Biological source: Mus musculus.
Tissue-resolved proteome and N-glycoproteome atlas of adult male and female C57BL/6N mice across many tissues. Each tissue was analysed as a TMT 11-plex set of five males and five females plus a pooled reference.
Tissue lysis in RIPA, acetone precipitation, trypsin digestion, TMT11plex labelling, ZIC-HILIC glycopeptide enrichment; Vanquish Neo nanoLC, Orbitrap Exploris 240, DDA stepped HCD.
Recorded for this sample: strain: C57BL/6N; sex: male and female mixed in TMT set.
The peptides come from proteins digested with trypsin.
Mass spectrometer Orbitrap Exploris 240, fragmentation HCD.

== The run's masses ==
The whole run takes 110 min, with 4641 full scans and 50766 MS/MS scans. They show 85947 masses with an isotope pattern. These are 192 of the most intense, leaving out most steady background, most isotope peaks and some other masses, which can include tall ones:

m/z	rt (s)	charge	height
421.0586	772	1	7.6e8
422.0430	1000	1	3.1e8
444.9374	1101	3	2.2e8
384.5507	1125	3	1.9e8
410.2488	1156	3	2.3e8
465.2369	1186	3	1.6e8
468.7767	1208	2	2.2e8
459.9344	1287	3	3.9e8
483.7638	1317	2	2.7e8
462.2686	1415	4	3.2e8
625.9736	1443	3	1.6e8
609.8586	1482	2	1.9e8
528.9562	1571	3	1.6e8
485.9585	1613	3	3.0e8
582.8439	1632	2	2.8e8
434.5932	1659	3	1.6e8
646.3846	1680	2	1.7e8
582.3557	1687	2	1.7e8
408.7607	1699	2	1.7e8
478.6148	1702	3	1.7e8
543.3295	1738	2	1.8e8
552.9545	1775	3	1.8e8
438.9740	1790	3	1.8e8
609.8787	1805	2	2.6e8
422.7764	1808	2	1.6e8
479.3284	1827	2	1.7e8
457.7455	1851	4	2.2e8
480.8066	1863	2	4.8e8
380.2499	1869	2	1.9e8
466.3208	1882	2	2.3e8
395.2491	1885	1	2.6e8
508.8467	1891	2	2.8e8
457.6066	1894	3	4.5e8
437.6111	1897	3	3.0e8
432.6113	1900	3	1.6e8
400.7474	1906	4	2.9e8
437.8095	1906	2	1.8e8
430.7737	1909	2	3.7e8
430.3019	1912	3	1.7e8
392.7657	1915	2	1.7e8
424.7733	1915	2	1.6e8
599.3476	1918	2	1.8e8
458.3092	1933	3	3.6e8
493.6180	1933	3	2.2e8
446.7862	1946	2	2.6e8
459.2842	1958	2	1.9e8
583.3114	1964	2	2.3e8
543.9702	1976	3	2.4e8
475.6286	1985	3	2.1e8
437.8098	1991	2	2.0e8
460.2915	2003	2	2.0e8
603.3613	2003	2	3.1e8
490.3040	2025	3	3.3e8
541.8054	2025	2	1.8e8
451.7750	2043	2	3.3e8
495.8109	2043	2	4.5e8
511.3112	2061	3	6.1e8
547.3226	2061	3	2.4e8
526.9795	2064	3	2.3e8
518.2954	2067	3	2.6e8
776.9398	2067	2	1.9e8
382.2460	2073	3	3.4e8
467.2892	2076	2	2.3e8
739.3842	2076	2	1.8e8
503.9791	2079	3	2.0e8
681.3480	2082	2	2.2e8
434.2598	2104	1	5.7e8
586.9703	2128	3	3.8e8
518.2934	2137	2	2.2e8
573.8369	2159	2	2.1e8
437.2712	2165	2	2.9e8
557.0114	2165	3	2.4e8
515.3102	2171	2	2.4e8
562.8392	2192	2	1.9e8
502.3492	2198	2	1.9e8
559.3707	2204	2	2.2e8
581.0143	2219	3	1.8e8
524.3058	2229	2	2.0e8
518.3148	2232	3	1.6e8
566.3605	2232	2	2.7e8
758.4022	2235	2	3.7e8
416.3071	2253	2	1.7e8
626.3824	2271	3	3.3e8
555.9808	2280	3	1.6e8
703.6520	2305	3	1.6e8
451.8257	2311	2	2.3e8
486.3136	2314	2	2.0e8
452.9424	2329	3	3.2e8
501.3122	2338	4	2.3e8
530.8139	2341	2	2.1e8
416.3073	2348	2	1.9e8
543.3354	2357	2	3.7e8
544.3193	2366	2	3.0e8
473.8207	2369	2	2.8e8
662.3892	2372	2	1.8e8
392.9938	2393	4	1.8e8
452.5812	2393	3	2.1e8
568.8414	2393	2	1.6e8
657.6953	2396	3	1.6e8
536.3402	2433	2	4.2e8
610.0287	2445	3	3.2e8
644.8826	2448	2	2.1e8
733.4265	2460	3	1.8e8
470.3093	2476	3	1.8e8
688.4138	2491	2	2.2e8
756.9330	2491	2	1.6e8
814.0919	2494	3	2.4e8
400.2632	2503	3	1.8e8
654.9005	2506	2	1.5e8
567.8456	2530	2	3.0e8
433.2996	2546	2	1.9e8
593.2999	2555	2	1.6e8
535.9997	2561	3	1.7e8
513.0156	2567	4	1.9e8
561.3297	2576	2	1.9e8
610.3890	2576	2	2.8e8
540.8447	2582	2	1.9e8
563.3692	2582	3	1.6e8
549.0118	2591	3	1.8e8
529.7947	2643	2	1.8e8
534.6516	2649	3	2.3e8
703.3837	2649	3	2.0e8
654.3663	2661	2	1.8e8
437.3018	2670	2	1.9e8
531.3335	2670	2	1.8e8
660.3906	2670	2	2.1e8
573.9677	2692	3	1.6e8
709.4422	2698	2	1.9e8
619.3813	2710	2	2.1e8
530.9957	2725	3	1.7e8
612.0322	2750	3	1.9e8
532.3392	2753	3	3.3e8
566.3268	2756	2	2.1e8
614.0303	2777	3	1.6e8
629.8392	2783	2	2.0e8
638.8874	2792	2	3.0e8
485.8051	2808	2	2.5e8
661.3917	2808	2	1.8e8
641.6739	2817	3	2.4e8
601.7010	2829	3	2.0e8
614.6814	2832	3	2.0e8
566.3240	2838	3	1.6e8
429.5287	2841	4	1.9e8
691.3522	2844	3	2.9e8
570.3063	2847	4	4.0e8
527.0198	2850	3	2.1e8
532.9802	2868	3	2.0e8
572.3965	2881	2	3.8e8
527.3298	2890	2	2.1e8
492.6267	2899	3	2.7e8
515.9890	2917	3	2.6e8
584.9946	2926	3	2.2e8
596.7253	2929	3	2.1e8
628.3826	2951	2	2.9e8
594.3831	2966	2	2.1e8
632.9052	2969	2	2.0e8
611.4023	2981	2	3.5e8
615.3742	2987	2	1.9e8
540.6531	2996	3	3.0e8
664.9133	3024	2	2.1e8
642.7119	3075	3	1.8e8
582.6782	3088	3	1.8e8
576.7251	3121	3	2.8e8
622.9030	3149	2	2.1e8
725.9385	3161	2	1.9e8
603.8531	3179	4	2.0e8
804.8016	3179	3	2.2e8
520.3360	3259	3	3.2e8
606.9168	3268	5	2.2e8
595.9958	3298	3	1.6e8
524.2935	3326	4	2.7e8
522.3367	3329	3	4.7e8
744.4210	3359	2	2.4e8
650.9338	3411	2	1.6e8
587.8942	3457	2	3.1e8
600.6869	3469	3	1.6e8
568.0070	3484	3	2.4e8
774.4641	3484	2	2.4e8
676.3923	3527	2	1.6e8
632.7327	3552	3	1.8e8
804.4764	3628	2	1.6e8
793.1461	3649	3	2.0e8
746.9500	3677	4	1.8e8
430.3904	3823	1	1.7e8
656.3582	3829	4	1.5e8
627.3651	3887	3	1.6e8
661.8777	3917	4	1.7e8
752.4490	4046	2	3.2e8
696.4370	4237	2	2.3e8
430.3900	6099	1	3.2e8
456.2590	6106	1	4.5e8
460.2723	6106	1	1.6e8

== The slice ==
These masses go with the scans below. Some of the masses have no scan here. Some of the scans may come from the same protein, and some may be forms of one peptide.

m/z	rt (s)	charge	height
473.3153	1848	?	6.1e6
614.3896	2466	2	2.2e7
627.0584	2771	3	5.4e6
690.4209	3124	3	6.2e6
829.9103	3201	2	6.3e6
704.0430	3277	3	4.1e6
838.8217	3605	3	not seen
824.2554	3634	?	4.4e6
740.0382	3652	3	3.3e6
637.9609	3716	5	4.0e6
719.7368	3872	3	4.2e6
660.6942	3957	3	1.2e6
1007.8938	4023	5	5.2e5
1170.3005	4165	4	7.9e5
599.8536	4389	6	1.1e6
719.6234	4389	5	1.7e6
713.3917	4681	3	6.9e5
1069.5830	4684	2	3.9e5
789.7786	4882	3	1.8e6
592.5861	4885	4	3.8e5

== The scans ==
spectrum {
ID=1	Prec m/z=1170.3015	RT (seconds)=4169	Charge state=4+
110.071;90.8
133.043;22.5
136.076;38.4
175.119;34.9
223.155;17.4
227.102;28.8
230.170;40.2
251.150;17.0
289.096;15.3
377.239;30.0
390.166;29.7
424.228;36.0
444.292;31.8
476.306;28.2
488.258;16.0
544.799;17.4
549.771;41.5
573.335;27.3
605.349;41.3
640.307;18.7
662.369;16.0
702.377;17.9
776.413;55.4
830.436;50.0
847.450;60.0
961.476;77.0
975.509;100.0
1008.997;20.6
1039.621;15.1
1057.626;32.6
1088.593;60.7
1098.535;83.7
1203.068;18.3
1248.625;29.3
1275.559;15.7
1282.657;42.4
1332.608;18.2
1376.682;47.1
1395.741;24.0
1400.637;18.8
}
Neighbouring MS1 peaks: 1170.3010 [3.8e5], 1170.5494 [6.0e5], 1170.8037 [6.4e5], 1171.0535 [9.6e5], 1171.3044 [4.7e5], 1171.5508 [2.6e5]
Marked peaks:
- y1 +R, 175.119
- y4 +GVI, 444.292
- y5 +E, 573.335
- y6 +E, 702.377
- y7 +Q, 830.436
- y8 +M, 961.476
- y9 +H, 1098.535
- y9++, 549.771
- y11 +LA, 1282.657
- y12 +L, 1395.741
- y22++, 1275.559
- y24++ +HI, 1400.637
- b1 +[+229.1629]-F, 377.239
- b2 +V, 476.306
- b3 +E, 605.349
- b4 +G, 662.369
- b5 +N, 776.413
- b6 +A, 847.450
- b7 +Q, 975.509
- b8 +L, 1088.593
- b9 +C[+57.0215], 1248.625
- b10 +Q, 1376.682
- IH-CO internal, 223.155
- PE internal, 227.102
- IH internal, 251.150
- C[+57.0215]Q internal, 289.096
- PEY internal, 390.166
- PEYIH internal, 640.307
- H immonium, 110.071
- C(cam) immonium, 133.043
- Y immonium, 136.076
- intact tag, 230.170
Proposed peptide: [+229.1629]-FVEGNAQLC[+57.0215]QPEYIHIC[+57.0215]DGSEEEYGQLLAHMQEEGVIR (high)

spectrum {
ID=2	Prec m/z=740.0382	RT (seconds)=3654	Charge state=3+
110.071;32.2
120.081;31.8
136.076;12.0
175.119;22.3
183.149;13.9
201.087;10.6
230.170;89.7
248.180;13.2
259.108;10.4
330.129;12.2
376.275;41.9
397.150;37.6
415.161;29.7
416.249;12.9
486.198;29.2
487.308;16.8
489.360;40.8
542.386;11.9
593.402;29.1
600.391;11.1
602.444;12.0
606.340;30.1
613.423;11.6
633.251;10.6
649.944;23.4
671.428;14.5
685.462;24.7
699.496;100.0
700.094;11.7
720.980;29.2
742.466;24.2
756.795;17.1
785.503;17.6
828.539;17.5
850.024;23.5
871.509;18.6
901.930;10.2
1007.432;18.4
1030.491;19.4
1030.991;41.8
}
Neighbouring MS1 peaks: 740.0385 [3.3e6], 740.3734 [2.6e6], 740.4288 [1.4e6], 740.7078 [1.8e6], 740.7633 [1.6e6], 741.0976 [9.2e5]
Marked peaks:
- y1 +R, 175.119
- y8++, 606.340
- y13++, 901.930
- b1 +[+229.1629]-W, 416.249
- b6, 1007.432
- F immonium, 120.081
- intact tag, 230.170
Proposed peptide: [+229.1629]-WMSEEDFEK[+229.1629]AFNAR (low)

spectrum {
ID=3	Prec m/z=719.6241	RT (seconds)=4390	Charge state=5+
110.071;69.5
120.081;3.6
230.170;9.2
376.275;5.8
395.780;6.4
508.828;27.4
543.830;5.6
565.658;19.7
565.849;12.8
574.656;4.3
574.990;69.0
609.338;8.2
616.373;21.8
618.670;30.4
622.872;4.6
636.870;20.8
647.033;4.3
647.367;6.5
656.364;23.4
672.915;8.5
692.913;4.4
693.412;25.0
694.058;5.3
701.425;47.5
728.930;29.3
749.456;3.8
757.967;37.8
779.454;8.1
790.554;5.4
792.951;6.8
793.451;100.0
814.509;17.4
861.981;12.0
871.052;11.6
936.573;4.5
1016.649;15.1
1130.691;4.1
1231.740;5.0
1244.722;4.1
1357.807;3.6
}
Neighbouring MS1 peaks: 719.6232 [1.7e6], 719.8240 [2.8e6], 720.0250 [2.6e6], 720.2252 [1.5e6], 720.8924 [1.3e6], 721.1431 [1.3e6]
Marked peaks:
- y1 +K[+229.1629], 376.275
- y3 +GK[+229.1629], 790.554
- y3++, 395.780
- y5 +PE, 1016.649
- y5++, 508.828
- y6 +N, 1130.691
- y6++, 565.849
- y7 +T, 1231.740
- y7++, 616.373
- y8++ +I, 672.915
- y9++ +G, 701.425
- y10++ +L, 757.967
- y11++ +I, 814.509
- y12++ +L, 871.052
- y13++ +M, 936.573
- b6++, 543.830
- b7++ +W, 636.870
- b8++ +L, 693.412
- b9++ +A, 728.930
- b10++ +E, 793.451
- b11++ +H, 861.981
- b11+++, 574.990
- b12+++ +M, 618.670
- b13+++ +L, 656.364
- b14+++ +I, 694.058
- y9-NH3++, 692.913
- y10-NH3++, 749.456
- H immonium, 110.071
- intact tag, 230.170
Proposed peptide: [+229.1629]-LAK[+229.1629]EEGWLAEHMLILGITNPEGK[+229.1629]K[+229.1629] (high)

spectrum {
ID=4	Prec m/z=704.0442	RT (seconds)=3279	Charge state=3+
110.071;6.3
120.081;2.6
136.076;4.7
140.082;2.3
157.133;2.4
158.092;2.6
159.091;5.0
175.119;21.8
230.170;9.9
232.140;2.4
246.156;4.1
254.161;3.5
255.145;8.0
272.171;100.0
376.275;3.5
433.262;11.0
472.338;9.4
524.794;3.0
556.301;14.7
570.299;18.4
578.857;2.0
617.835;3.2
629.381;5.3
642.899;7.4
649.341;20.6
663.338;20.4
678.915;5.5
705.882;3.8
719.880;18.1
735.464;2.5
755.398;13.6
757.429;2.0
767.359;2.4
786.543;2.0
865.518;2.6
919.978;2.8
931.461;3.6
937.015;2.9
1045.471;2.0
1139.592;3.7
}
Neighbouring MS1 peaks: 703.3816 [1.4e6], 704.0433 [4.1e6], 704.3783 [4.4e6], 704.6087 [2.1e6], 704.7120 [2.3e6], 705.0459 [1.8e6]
Marked peaks:
- y1 +R, 175.119
- y2 +P, 272.171
- b3 +[+229.1629]-K[+229.1629]YD, 865.518
- b3++, 433.262
- b5 +NC[+57.0215], 1139.592
- b5++, 570.299
- b6++ +W, 663.338
- b7++ +L, 719.880
- b8++ +A, 755.398
- b11++ +LTD, 919.978
- y1-NH3, 158.092
- y2-H2O, 254.161
- y2-NH3, 255.145
- Y immonium, 136.076
- W immonium, 159.091
- intact tag, 230.170
Proposed peptide: [+229.1629]-K[+229.1629]YDNC[+57.0215]WLALTDPR (high)

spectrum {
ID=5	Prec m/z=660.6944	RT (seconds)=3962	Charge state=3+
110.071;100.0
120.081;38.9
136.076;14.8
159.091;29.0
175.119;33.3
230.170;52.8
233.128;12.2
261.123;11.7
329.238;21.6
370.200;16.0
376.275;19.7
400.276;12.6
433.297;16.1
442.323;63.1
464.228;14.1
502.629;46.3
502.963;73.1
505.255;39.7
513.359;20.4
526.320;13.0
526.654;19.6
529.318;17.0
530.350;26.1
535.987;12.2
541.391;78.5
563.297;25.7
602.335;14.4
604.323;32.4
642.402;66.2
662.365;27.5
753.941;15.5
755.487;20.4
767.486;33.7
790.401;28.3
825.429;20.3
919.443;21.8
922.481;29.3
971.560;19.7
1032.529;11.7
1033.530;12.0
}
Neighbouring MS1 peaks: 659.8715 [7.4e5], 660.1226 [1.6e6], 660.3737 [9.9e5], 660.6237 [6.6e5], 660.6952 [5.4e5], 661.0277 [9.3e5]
Marked peaks:
- y1 +R, 175.119
- y4 +ASM, 464.228
- y5 +V, 563.297
- y6 +V, 662.365
- y7 +Y, 825.429
- y8 +P, 922.481
- y9++ +S, 505.255
- b2 +[+229.1629]-IG, 400.276
- b3 +I, 513.359
- b4 +E, 642.402
- b5 +L, 755.487
- b7 +TD, 971.560
- Y immonium, 136.076
- intact tag, 230.170
Proposed peptide: [+229.1629]-IGIELTDSPYVVASMR (high)
Probably mixed in: [+229.1629]-VLVPEHEK[+229.1629]DVLEWVAC[+57.0215]VR, 4+, precursor 659.87. Ions: b2 442.323, b3 541.391, y5 604.323, b5 767.486, y6 790.401, y7 919.443, y8 1032.529

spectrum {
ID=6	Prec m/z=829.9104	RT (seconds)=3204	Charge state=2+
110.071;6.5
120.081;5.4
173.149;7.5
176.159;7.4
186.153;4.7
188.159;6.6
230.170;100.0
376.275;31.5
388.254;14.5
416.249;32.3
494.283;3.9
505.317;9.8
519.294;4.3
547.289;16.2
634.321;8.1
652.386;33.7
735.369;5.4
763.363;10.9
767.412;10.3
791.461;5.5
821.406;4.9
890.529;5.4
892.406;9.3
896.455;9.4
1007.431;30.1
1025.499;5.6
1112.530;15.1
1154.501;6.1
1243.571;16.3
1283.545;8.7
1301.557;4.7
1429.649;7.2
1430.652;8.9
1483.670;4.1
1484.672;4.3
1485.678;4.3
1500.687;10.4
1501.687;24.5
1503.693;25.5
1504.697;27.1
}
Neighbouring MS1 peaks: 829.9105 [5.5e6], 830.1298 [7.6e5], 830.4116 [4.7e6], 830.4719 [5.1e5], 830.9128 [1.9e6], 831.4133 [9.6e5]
Marked peaks:
- y1 +K[+229.1629], 376.275
- y2 +E, 505.317
- y3 +F, 652.386
- y4 +D, 767.412
- y5 +E, 896.455
- y6 +E, 1025.499
- y7 +S, 1112.530
- y8 +M, 1243.571
- b1 +[+229.1629]-W, 416.249
- b2 +M, 547.289
- b3 +S, 634.321
- b4 +E, 763.363
- b5 +E, 892.406
- b6 +D, 1007.431
- b7 +F, 1154.501
- b8 +E, 1283.545
- a1, 388.254
- a2, 519.294
- a4, 735.369
- F immonium, 120.081
- intact tag, 230.170
Proposed peptide: [+229.1629]-WMSEEDFEK[+229.1629] (high)

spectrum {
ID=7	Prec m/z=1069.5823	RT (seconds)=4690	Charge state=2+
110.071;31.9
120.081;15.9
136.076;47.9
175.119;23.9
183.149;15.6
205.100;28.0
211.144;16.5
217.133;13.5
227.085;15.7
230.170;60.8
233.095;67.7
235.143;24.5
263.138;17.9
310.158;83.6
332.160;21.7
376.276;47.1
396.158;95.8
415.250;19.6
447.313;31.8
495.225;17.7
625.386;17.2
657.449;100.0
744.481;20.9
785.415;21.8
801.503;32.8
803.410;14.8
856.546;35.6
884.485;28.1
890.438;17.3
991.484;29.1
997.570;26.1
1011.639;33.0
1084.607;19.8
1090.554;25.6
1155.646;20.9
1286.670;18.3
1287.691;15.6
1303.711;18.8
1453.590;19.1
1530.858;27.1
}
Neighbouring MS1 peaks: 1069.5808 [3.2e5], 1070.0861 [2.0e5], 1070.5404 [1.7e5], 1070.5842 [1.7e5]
Marked peaks:
- y1 +K[+229.1629], 376.276
- y2 +A, 447.313
- y4 +PL, 657.449
- y5 +S, 744.481
- y6 +G, 801.503
- y8 +PL, 1011.639
- y13, 1530.858
- b2 +TM, 233.095
- b3 +Y, 396.158
- b4 +V, 495.225
- a2, 205.100
- IP-CO internal, 183.149
- IP internal, 211.144
- YV-CO internal, 235.143
- YV internal, 263.138
- PFS internal, 332.160
- F immonium, 120.081
- Y immonium, 136.076
- intact tag, 230.170
Proposed peptide: TMYVIPFSMGPLGSPLAK[+229.1629] (high)

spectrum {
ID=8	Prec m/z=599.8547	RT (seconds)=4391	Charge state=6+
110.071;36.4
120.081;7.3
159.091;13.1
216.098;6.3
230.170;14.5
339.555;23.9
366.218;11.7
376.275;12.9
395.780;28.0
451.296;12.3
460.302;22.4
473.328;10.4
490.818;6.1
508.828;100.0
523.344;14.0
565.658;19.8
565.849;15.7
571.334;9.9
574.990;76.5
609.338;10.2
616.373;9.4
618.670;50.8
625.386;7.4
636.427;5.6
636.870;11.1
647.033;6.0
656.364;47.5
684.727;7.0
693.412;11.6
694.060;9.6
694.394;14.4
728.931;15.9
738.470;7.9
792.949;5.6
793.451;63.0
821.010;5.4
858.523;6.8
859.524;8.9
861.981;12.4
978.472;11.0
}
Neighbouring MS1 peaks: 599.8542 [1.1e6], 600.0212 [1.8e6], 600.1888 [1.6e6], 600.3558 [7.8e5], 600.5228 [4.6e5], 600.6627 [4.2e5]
The same neutral mass as scan 3, at another charge and at about the same time. Shared peaks include scan 3's b12+++, b13+++, b14+++, y1, y3++, y5++, y6++ and y7++.
Marked peaks:
- y1 +K[+229.1629], 376.275
- y3++ +GK[+229.1629], 395.780
- y4++ +E, 460.302
- y5++ +P, 508.828
- y5+++, 339.555
- y6++ +N, 565.849
- y7++ +T, 616.373
- b7++, 636.870
- b8++ +L, 693.412
- b9++ +A, 728.931
- b10++ +E, 793.451
- b11++ +H, 861.981
- b11+++, 574.990
- b12+++ +M, 618.670
- b13+++ +L, 656.364
- b14+++ +I, 694.060
- y4-H2O++, 451.296
- TN internal, 216.098
- H immonium, 110.071
- W immonium, 159.091
- intact tag, 230.170
- b14+++ 13C, 694.394
Proposed peptide: [+229.1629]-LAK[+229.1629]EEGWLAEHMLILGITNPEGK[+229.1629]K[+229.1629] (high)

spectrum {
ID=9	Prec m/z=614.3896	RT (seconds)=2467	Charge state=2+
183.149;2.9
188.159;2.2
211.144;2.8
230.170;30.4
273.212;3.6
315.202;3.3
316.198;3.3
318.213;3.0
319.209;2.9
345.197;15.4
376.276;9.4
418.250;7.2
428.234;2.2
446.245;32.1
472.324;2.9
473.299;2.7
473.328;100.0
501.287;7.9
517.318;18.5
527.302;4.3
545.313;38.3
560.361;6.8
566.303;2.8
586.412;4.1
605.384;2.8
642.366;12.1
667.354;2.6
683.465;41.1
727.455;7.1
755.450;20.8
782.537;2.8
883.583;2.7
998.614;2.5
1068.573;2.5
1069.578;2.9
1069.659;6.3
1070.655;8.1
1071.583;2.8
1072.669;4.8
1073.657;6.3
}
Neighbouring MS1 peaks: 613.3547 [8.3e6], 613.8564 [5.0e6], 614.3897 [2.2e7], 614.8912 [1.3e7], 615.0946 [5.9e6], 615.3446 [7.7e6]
Marked peaks:
- y1 +K[+229.1629], 376.276
- y2 +P, 473.328
- y3 +I, 586.412
- y4 +P, 683.465
- y5 +V, 782.537
- y6 +T, 883.583
- b1 +[+229.1629]-D, 345.197
- b2 +T, 446.245
- b3 +V, 545.313
- b4 +P, 642.366
- b5 +I, 755.450
- b2-H2O, 428.234
- b3-H2O, 527.302
- a2, 418.250
- a3, 517.318
- a5, 727.455
- prec-H2O++, 605.384
- PI-CO internal, 183.149
- PI internal, 211.144
- intact tag, 230.170
Proposed peptide: [+229.1629]-DTVPIPK[+229.1629] (high)

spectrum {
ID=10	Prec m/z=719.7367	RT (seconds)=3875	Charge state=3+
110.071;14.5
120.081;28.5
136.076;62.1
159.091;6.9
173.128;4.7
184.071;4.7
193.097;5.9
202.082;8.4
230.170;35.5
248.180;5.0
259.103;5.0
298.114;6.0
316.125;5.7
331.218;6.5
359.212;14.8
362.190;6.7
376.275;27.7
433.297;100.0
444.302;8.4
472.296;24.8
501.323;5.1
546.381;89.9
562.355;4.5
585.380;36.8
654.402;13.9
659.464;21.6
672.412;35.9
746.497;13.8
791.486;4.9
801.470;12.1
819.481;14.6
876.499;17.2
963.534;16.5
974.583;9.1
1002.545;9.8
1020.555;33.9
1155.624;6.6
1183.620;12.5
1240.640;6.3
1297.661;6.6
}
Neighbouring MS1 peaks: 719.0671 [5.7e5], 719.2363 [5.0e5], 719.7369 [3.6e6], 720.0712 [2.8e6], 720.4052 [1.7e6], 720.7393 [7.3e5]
Marked peaks:
- y1 +K[+229.1629], 376.275
- y2 +G, 433.297
- y3 +L, 546.381
- y4 +L, 659.464
- y5 +S, 746.497
- y8 +GGN, 974.583
- b1 +[+229.1629]-E, 359.212
- b2 +I, 472.296
- b3 +I, 585.380
- b4 +S, 672.412
- b5 +F, 819.481
- b6 +G, 876.499
- b7 +S, 963.534
- b8 +G, 1020.555
- b9 +Y, 1183.620
- b10 +G, 1240.640
- b11 +G, 1297.661
- b4-H2O, 654.402
- b5-H2O, 801.470
- b8-H2O, 1002.545
- a1, 331.218
- a2, 444.302
- a5, 791.486
- a9, 1155.624
- NS-H2O internal, 184.071
- NS internal, 202.082
- GNS internal, 259.103
- GGNS internal, 316.125
- F immonium, 120.081
- Y immonium, 136.076
- intact tag, 230.170
Proposed peptide: [+229.1629]-EIISFGSGYGGNSLLGK[+229.1629] (high)

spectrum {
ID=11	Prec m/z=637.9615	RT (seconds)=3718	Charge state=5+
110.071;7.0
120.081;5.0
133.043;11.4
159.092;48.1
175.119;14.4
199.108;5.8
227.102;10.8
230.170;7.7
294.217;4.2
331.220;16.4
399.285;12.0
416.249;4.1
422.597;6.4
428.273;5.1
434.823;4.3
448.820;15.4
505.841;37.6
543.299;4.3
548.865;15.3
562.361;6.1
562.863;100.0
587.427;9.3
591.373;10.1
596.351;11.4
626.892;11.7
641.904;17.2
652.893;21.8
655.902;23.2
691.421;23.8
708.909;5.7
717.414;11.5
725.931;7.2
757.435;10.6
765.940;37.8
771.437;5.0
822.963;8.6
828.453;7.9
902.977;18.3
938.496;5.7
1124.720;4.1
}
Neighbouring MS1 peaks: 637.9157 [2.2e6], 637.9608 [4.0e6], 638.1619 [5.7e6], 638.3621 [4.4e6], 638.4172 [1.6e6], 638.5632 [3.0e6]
Marked peaks:
- y1 +R, 175.119
- y2 +R, 331.220
- y4 +PD, 543.299
- y10++, 596.351
- y11++ +L, 652.893
- y12++ +E, 717.414
- y13++ +P, 765.940
- y14++ +N, 822.963
- y15++ +C[+57.0215], 902.977
- y16++ +A, 938.496
- b1 +[+229.1629]-K[+229.1629], 587.427
- b1++, 294.217
- b3++ +PL, 399.285
- b4++ +V, 448.820
- b5++ +N, 505.841
- b6 +N, 1124.720
- b6++, 562.863
- b7++ +W, 655.902
- b8++ +A, 691.421
- b9++ +C[+57.0215], 771.437
- b10++ +N, 828.453
- y13-NH3++, 757.435
- PE-CO internal, 199.108
- PE internal, 227.102
- H immonium, 110.071
- C(cam) immonium, 133.043
- W immonium, 159.092
- intact tag, 230.170
Proposed peptide: [+229.1629]-K[+229.1629]PLVNNWAC[+57.0215]NPELTLIAHLPDRR (high)

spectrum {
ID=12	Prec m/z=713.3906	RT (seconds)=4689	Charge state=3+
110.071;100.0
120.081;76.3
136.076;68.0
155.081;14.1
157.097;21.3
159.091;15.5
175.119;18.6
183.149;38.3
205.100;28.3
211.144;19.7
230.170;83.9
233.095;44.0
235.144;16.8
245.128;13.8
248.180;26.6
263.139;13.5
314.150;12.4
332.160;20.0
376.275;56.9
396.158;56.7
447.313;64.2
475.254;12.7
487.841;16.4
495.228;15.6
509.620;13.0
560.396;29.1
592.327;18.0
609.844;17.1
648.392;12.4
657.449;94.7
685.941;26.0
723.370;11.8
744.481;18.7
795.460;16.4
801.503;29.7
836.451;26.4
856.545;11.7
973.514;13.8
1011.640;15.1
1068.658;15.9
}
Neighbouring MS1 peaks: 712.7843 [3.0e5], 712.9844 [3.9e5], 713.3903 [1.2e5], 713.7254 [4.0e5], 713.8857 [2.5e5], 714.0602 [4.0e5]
Same neutral mass as scan 7, at another charge and at about the same time. Shared peaks include that scan's b3, b4, y1, y2, y4, y5, y6 and y8.
Marked peaks:
- y1 +K[+229.1629], 376.275
- y2 +A, 447.313
- y3 +L, 560.396
- y4 +P, 657.449
- y5 +S, 744.481
- y6 +G, 801.503
- y8 +PL, 1011.640
- y9 +G, 1068.658
- b2 +TM, 233.095
- b3 +Y, 396.158
- b4 +V, 495.228
- a2, 205.100
- GP internal, 155.081
- IP-CO internal, 183.149
- IP internal, 211.144
- YV-CO internal, 235.144
- PF internal, 245.128
- YV internal, 263.139
- PFS-H2O internal, 314.150
- PFS internal, 332.160
- F immonium, 120.081
- Y immonium, 136.076
- intact tag, 230.170
Proposed peptide: TMYVIPFSMGPLGSPLAK[+229.1629] (high)

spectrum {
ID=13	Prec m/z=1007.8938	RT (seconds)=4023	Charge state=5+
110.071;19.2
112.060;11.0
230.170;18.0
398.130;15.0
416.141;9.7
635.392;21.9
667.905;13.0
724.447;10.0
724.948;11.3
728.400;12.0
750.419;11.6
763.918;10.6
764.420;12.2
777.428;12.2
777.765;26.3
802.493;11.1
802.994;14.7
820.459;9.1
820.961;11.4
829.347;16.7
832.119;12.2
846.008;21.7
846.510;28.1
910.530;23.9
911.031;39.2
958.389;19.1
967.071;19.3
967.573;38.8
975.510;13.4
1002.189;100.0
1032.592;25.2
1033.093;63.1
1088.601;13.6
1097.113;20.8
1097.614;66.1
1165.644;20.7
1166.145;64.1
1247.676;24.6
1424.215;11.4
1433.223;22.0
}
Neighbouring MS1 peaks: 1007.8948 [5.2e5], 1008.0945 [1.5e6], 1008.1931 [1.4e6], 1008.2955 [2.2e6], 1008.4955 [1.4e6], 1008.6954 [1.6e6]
Relative to scan 1, the neutral mass is about 357.26 Da heavier. Recurring here: that scan's b7 and b8. Shifted by that mass, divided by the ion's charge: that scan's y9++ to 728.400 (y10++ here).
Marked peaks:
- y10++, 728.400
- y11++ +A, 763.918
- y12++ +L, 820.459
- b7, 975.510
- b8 +L, 1088.601
- H immonium, 110.071
- intact tag, 230.170
- y11++ 13C, 764.420
- y12++ 13C, 820.961
Proposed peptide: [+229.1629]-FVEGNAQLC[+57.0215]QPEYIHIC[+57.0215]DGSEEEYGQLLAHMQEEGVIRK[+229.1629] (low)

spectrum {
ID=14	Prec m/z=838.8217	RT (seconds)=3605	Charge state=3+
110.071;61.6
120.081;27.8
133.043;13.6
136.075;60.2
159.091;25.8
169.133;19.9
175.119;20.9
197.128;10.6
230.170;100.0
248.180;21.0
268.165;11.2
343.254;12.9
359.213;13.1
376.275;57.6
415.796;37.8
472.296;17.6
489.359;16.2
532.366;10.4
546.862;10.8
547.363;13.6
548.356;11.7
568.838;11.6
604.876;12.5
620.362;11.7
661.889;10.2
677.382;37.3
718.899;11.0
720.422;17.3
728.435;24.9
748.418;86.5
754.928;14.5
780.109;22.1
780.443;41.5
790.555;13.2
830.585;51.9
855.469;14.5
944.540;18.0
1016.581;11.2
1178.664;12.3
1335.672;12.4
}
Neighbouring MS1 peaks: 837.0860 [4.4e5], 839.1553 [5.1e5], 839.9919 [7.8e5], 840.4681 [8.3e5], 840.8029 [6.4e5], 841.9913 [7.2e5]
Compared with scan 10, this peptide measures about 357.25 Da heavier. The peaks in common include scan 10's b1, b2 and y1. Shifted by that mass: scan 10's y2 to 790.555 (y3 here).
Marked peaks:
- y1 +K[+229.1629], 376.275
- y3 +GK[+229.1629], 790.555
- b1 +[+229.1629]-E, 359.213
- b2 +I, 472.296
- F immonium, 120.081
- Y immonium, 136.075
- intact tag, 230.170
Proposed peptide: [+229.1629]-EIISFGSGYGGNSLLGK[+229.1629]K[+229.1629] (low)

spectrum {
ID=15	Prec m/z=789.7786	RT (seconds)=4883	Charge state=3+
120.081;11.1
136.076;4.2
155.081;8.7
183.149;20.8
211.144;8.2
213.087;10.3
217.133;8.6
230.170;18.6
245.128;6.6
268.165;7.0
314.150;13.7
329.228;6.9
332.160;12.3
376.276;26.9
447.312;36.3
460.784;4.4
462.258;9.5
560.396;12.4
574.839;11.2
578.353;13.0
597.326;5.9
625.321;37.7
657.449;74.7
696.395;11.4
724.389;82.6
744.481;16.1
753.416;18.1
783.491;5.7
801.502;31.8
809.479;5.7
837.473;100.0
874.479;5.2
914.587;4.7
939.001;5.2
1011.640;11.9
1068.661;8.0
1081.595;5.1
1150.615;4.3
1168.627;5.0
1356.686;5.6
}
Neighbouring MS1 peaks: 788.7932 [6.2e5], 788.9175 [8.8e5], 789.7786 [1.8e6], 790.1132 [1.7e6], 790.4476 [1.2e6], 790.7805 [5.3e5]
Against scan 7, the neutral mass is about 229.16 Da heavier. Recurring here: that scan's y1, y2, y4, y5, y6 and y8. Moved by the same mass: that scan's b2 to 462.258, b3 to 625.321, b4 to 724.389.
Marked peaks:
- y1 +K[+229.1629], 376.276
- y2 +A, 447.312
- y3 +L, 560.396
- y4 +P, 657.449
- y4++, 329.228
- y5 +S, 744.481
- y6 +G, 801.502
- y7 +L, 914.587
- y8 +P, 1011.640
- y9 +G, 1068.661
- b2 +[+229.1629]-TM, 462.258
- b3 +Y, 625.321
- b4 +V, 724.389
- b5 +I, 837.473
- b7 +PF, 1081.595
- b8 +S, 1168.627
- b10 +MG, 1356.686
- y6-H2O, 783.491
- b8-H2O, 1150.615
- a3, 597.326
- a4, 696.395
- a5, 809.479
- GP internal, 155.081
- IP-CO internal, 183.149
- IP internal, 211.144
- PF-CO internal, 217.133
- PF internal, 245.128
- GPL internal, 268.165
- PFS-H2O internal, 314.150
- PFS internal, 332.160
- F immonium, 120.081
- Y immonium, 136.076
- intact tag, 230.170
Proposed peptide: [+229.1629]-TMYVIPFSMGPLGSPLAK[+229.1629] (high)

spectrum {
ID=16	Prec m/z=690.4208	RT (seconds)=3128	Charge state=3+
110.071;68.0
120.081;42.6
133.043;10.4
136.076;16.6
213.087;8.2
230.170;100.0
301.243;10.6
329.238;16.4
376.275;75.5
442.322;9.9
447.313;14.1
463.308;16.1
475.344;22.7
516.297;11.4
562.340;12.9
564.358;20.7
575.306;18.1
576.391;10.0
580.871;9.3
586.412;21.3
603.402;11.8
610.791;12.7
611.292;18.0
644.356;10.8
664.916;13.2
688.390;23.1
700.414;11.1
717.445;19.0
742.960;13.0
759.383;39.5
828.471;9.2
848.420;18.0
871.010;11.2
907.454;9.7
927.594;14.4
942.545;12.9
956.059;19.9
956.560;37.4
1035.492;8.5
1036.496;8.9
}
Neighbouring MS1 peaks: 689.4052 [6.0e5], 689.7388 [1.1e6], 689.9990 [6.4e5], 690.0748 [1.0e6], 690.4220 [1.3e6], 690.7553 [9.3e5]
Marked peaks:
- y1 +K[+229.1629], 376.275
- y6, 927.594
- y8++ +SL, 564.358
- y14++, 871.010
- b1 +[+229.1629]-V, 329.238
- b2 +I, 442.322
- b7, 942.545
- a1, 301.243
- intact tag, 230.170
Proposed peptide: [+229.1629]-VIQGSLDSLPQAVRK[+229.1629] (fairly high)

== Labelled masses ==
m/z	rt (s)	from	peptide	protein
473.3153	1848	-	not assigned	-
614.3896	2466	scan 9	[+229.1629]-DTVPIPK[+229.1629]	Pck1
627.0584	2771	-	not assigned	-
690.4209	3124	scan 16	[+229.1629]-VIQGSLDSLPQAVRK[+229.1629]	Pck1
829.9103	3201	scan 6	[+229.1629]-WMSEEDFEK[+229.1629]	Pck1
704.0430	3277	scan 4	[+229.1629]-K[+229.1629]YDNC[+57.0215]WLALTDPR	Pck1
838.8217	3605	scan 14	[+229.1629]-EIISFGSGYGGNSLLGK[+229.1629]K[+229.1629] (uncertain)	Pck1, if the peptide is right
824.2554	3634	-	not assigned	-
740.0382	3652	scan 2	[+229.1629]-WMSEEDFEK[+229.1629]AFNAR (uncertain)	Pck1, if the peptide is right
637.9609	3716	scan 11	[+229.1629]-K[+229.1629]PLVNNWAC[+57.0215]NPELTLIAHLPDRR	Pck1
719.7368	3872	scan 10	[+229.1629]-EIISFGSGYGGNSLLGK[+229.1629]	Pck1
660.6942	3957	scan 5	[+229.1629]-IGIELTDSPYVVASMR	Pck1
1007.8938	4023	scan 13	[+229.1629]-FVEGNAQLC[+57.0215]QPEYIHIC[+57.0215]DGSEEEYGQLLAHMQEEGVIRK[+229.1629] (uncertain)	Pck1, if the peptide is right
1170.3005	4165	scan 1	[+229.1629]-FVEGNAQLC[+57.0215]QPEYIHIC[+57.0215]DGSEEEYGQLLAHMQEEGVIR	Pck1
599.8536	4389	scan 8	[+229.1629]-LAK[+229.1629]EEGWLAEHMLILGITNPEGK[+229.1629]K[+229.1629]	Pck1
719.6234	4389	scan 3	[+229.1629]-LAK[+229.1629]EEGWLAEHMLILGITNPEGK[+229.1629]K[+229.1629]	Pck1
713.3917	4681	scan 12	TMYVIPFSMGPLGSPLAK[+229.1629]	Pck1
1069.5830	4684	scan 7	TMYVIPFSMGPLGSPLAK[+229.1629]	Pck1
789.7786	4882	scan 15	[+229.1629]-TMYVIPFSMGPLGSPLAK[+229.1629]	Pck1
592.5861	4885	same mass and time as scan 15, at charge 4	[+229.1629]-TMYVIPFSMGPLGSPLAK[+229.1629]	Pck1

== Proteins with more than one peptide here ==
- Scans 1, 3, 4, 5, 6, 7, 8, 9, 10, 11, 12, 15 and 16: 10 peptides of Phosphoenolpyruvate carboxykinase, cytosolic [GTP] (Pck1, Q9Z2V4). These scans cover residues 15-67, 71-83, 101-107, 116-124, 138-171, 204-243 and 254-277 of its 622 residues. Scans 2, 13 and 14 may belong here too.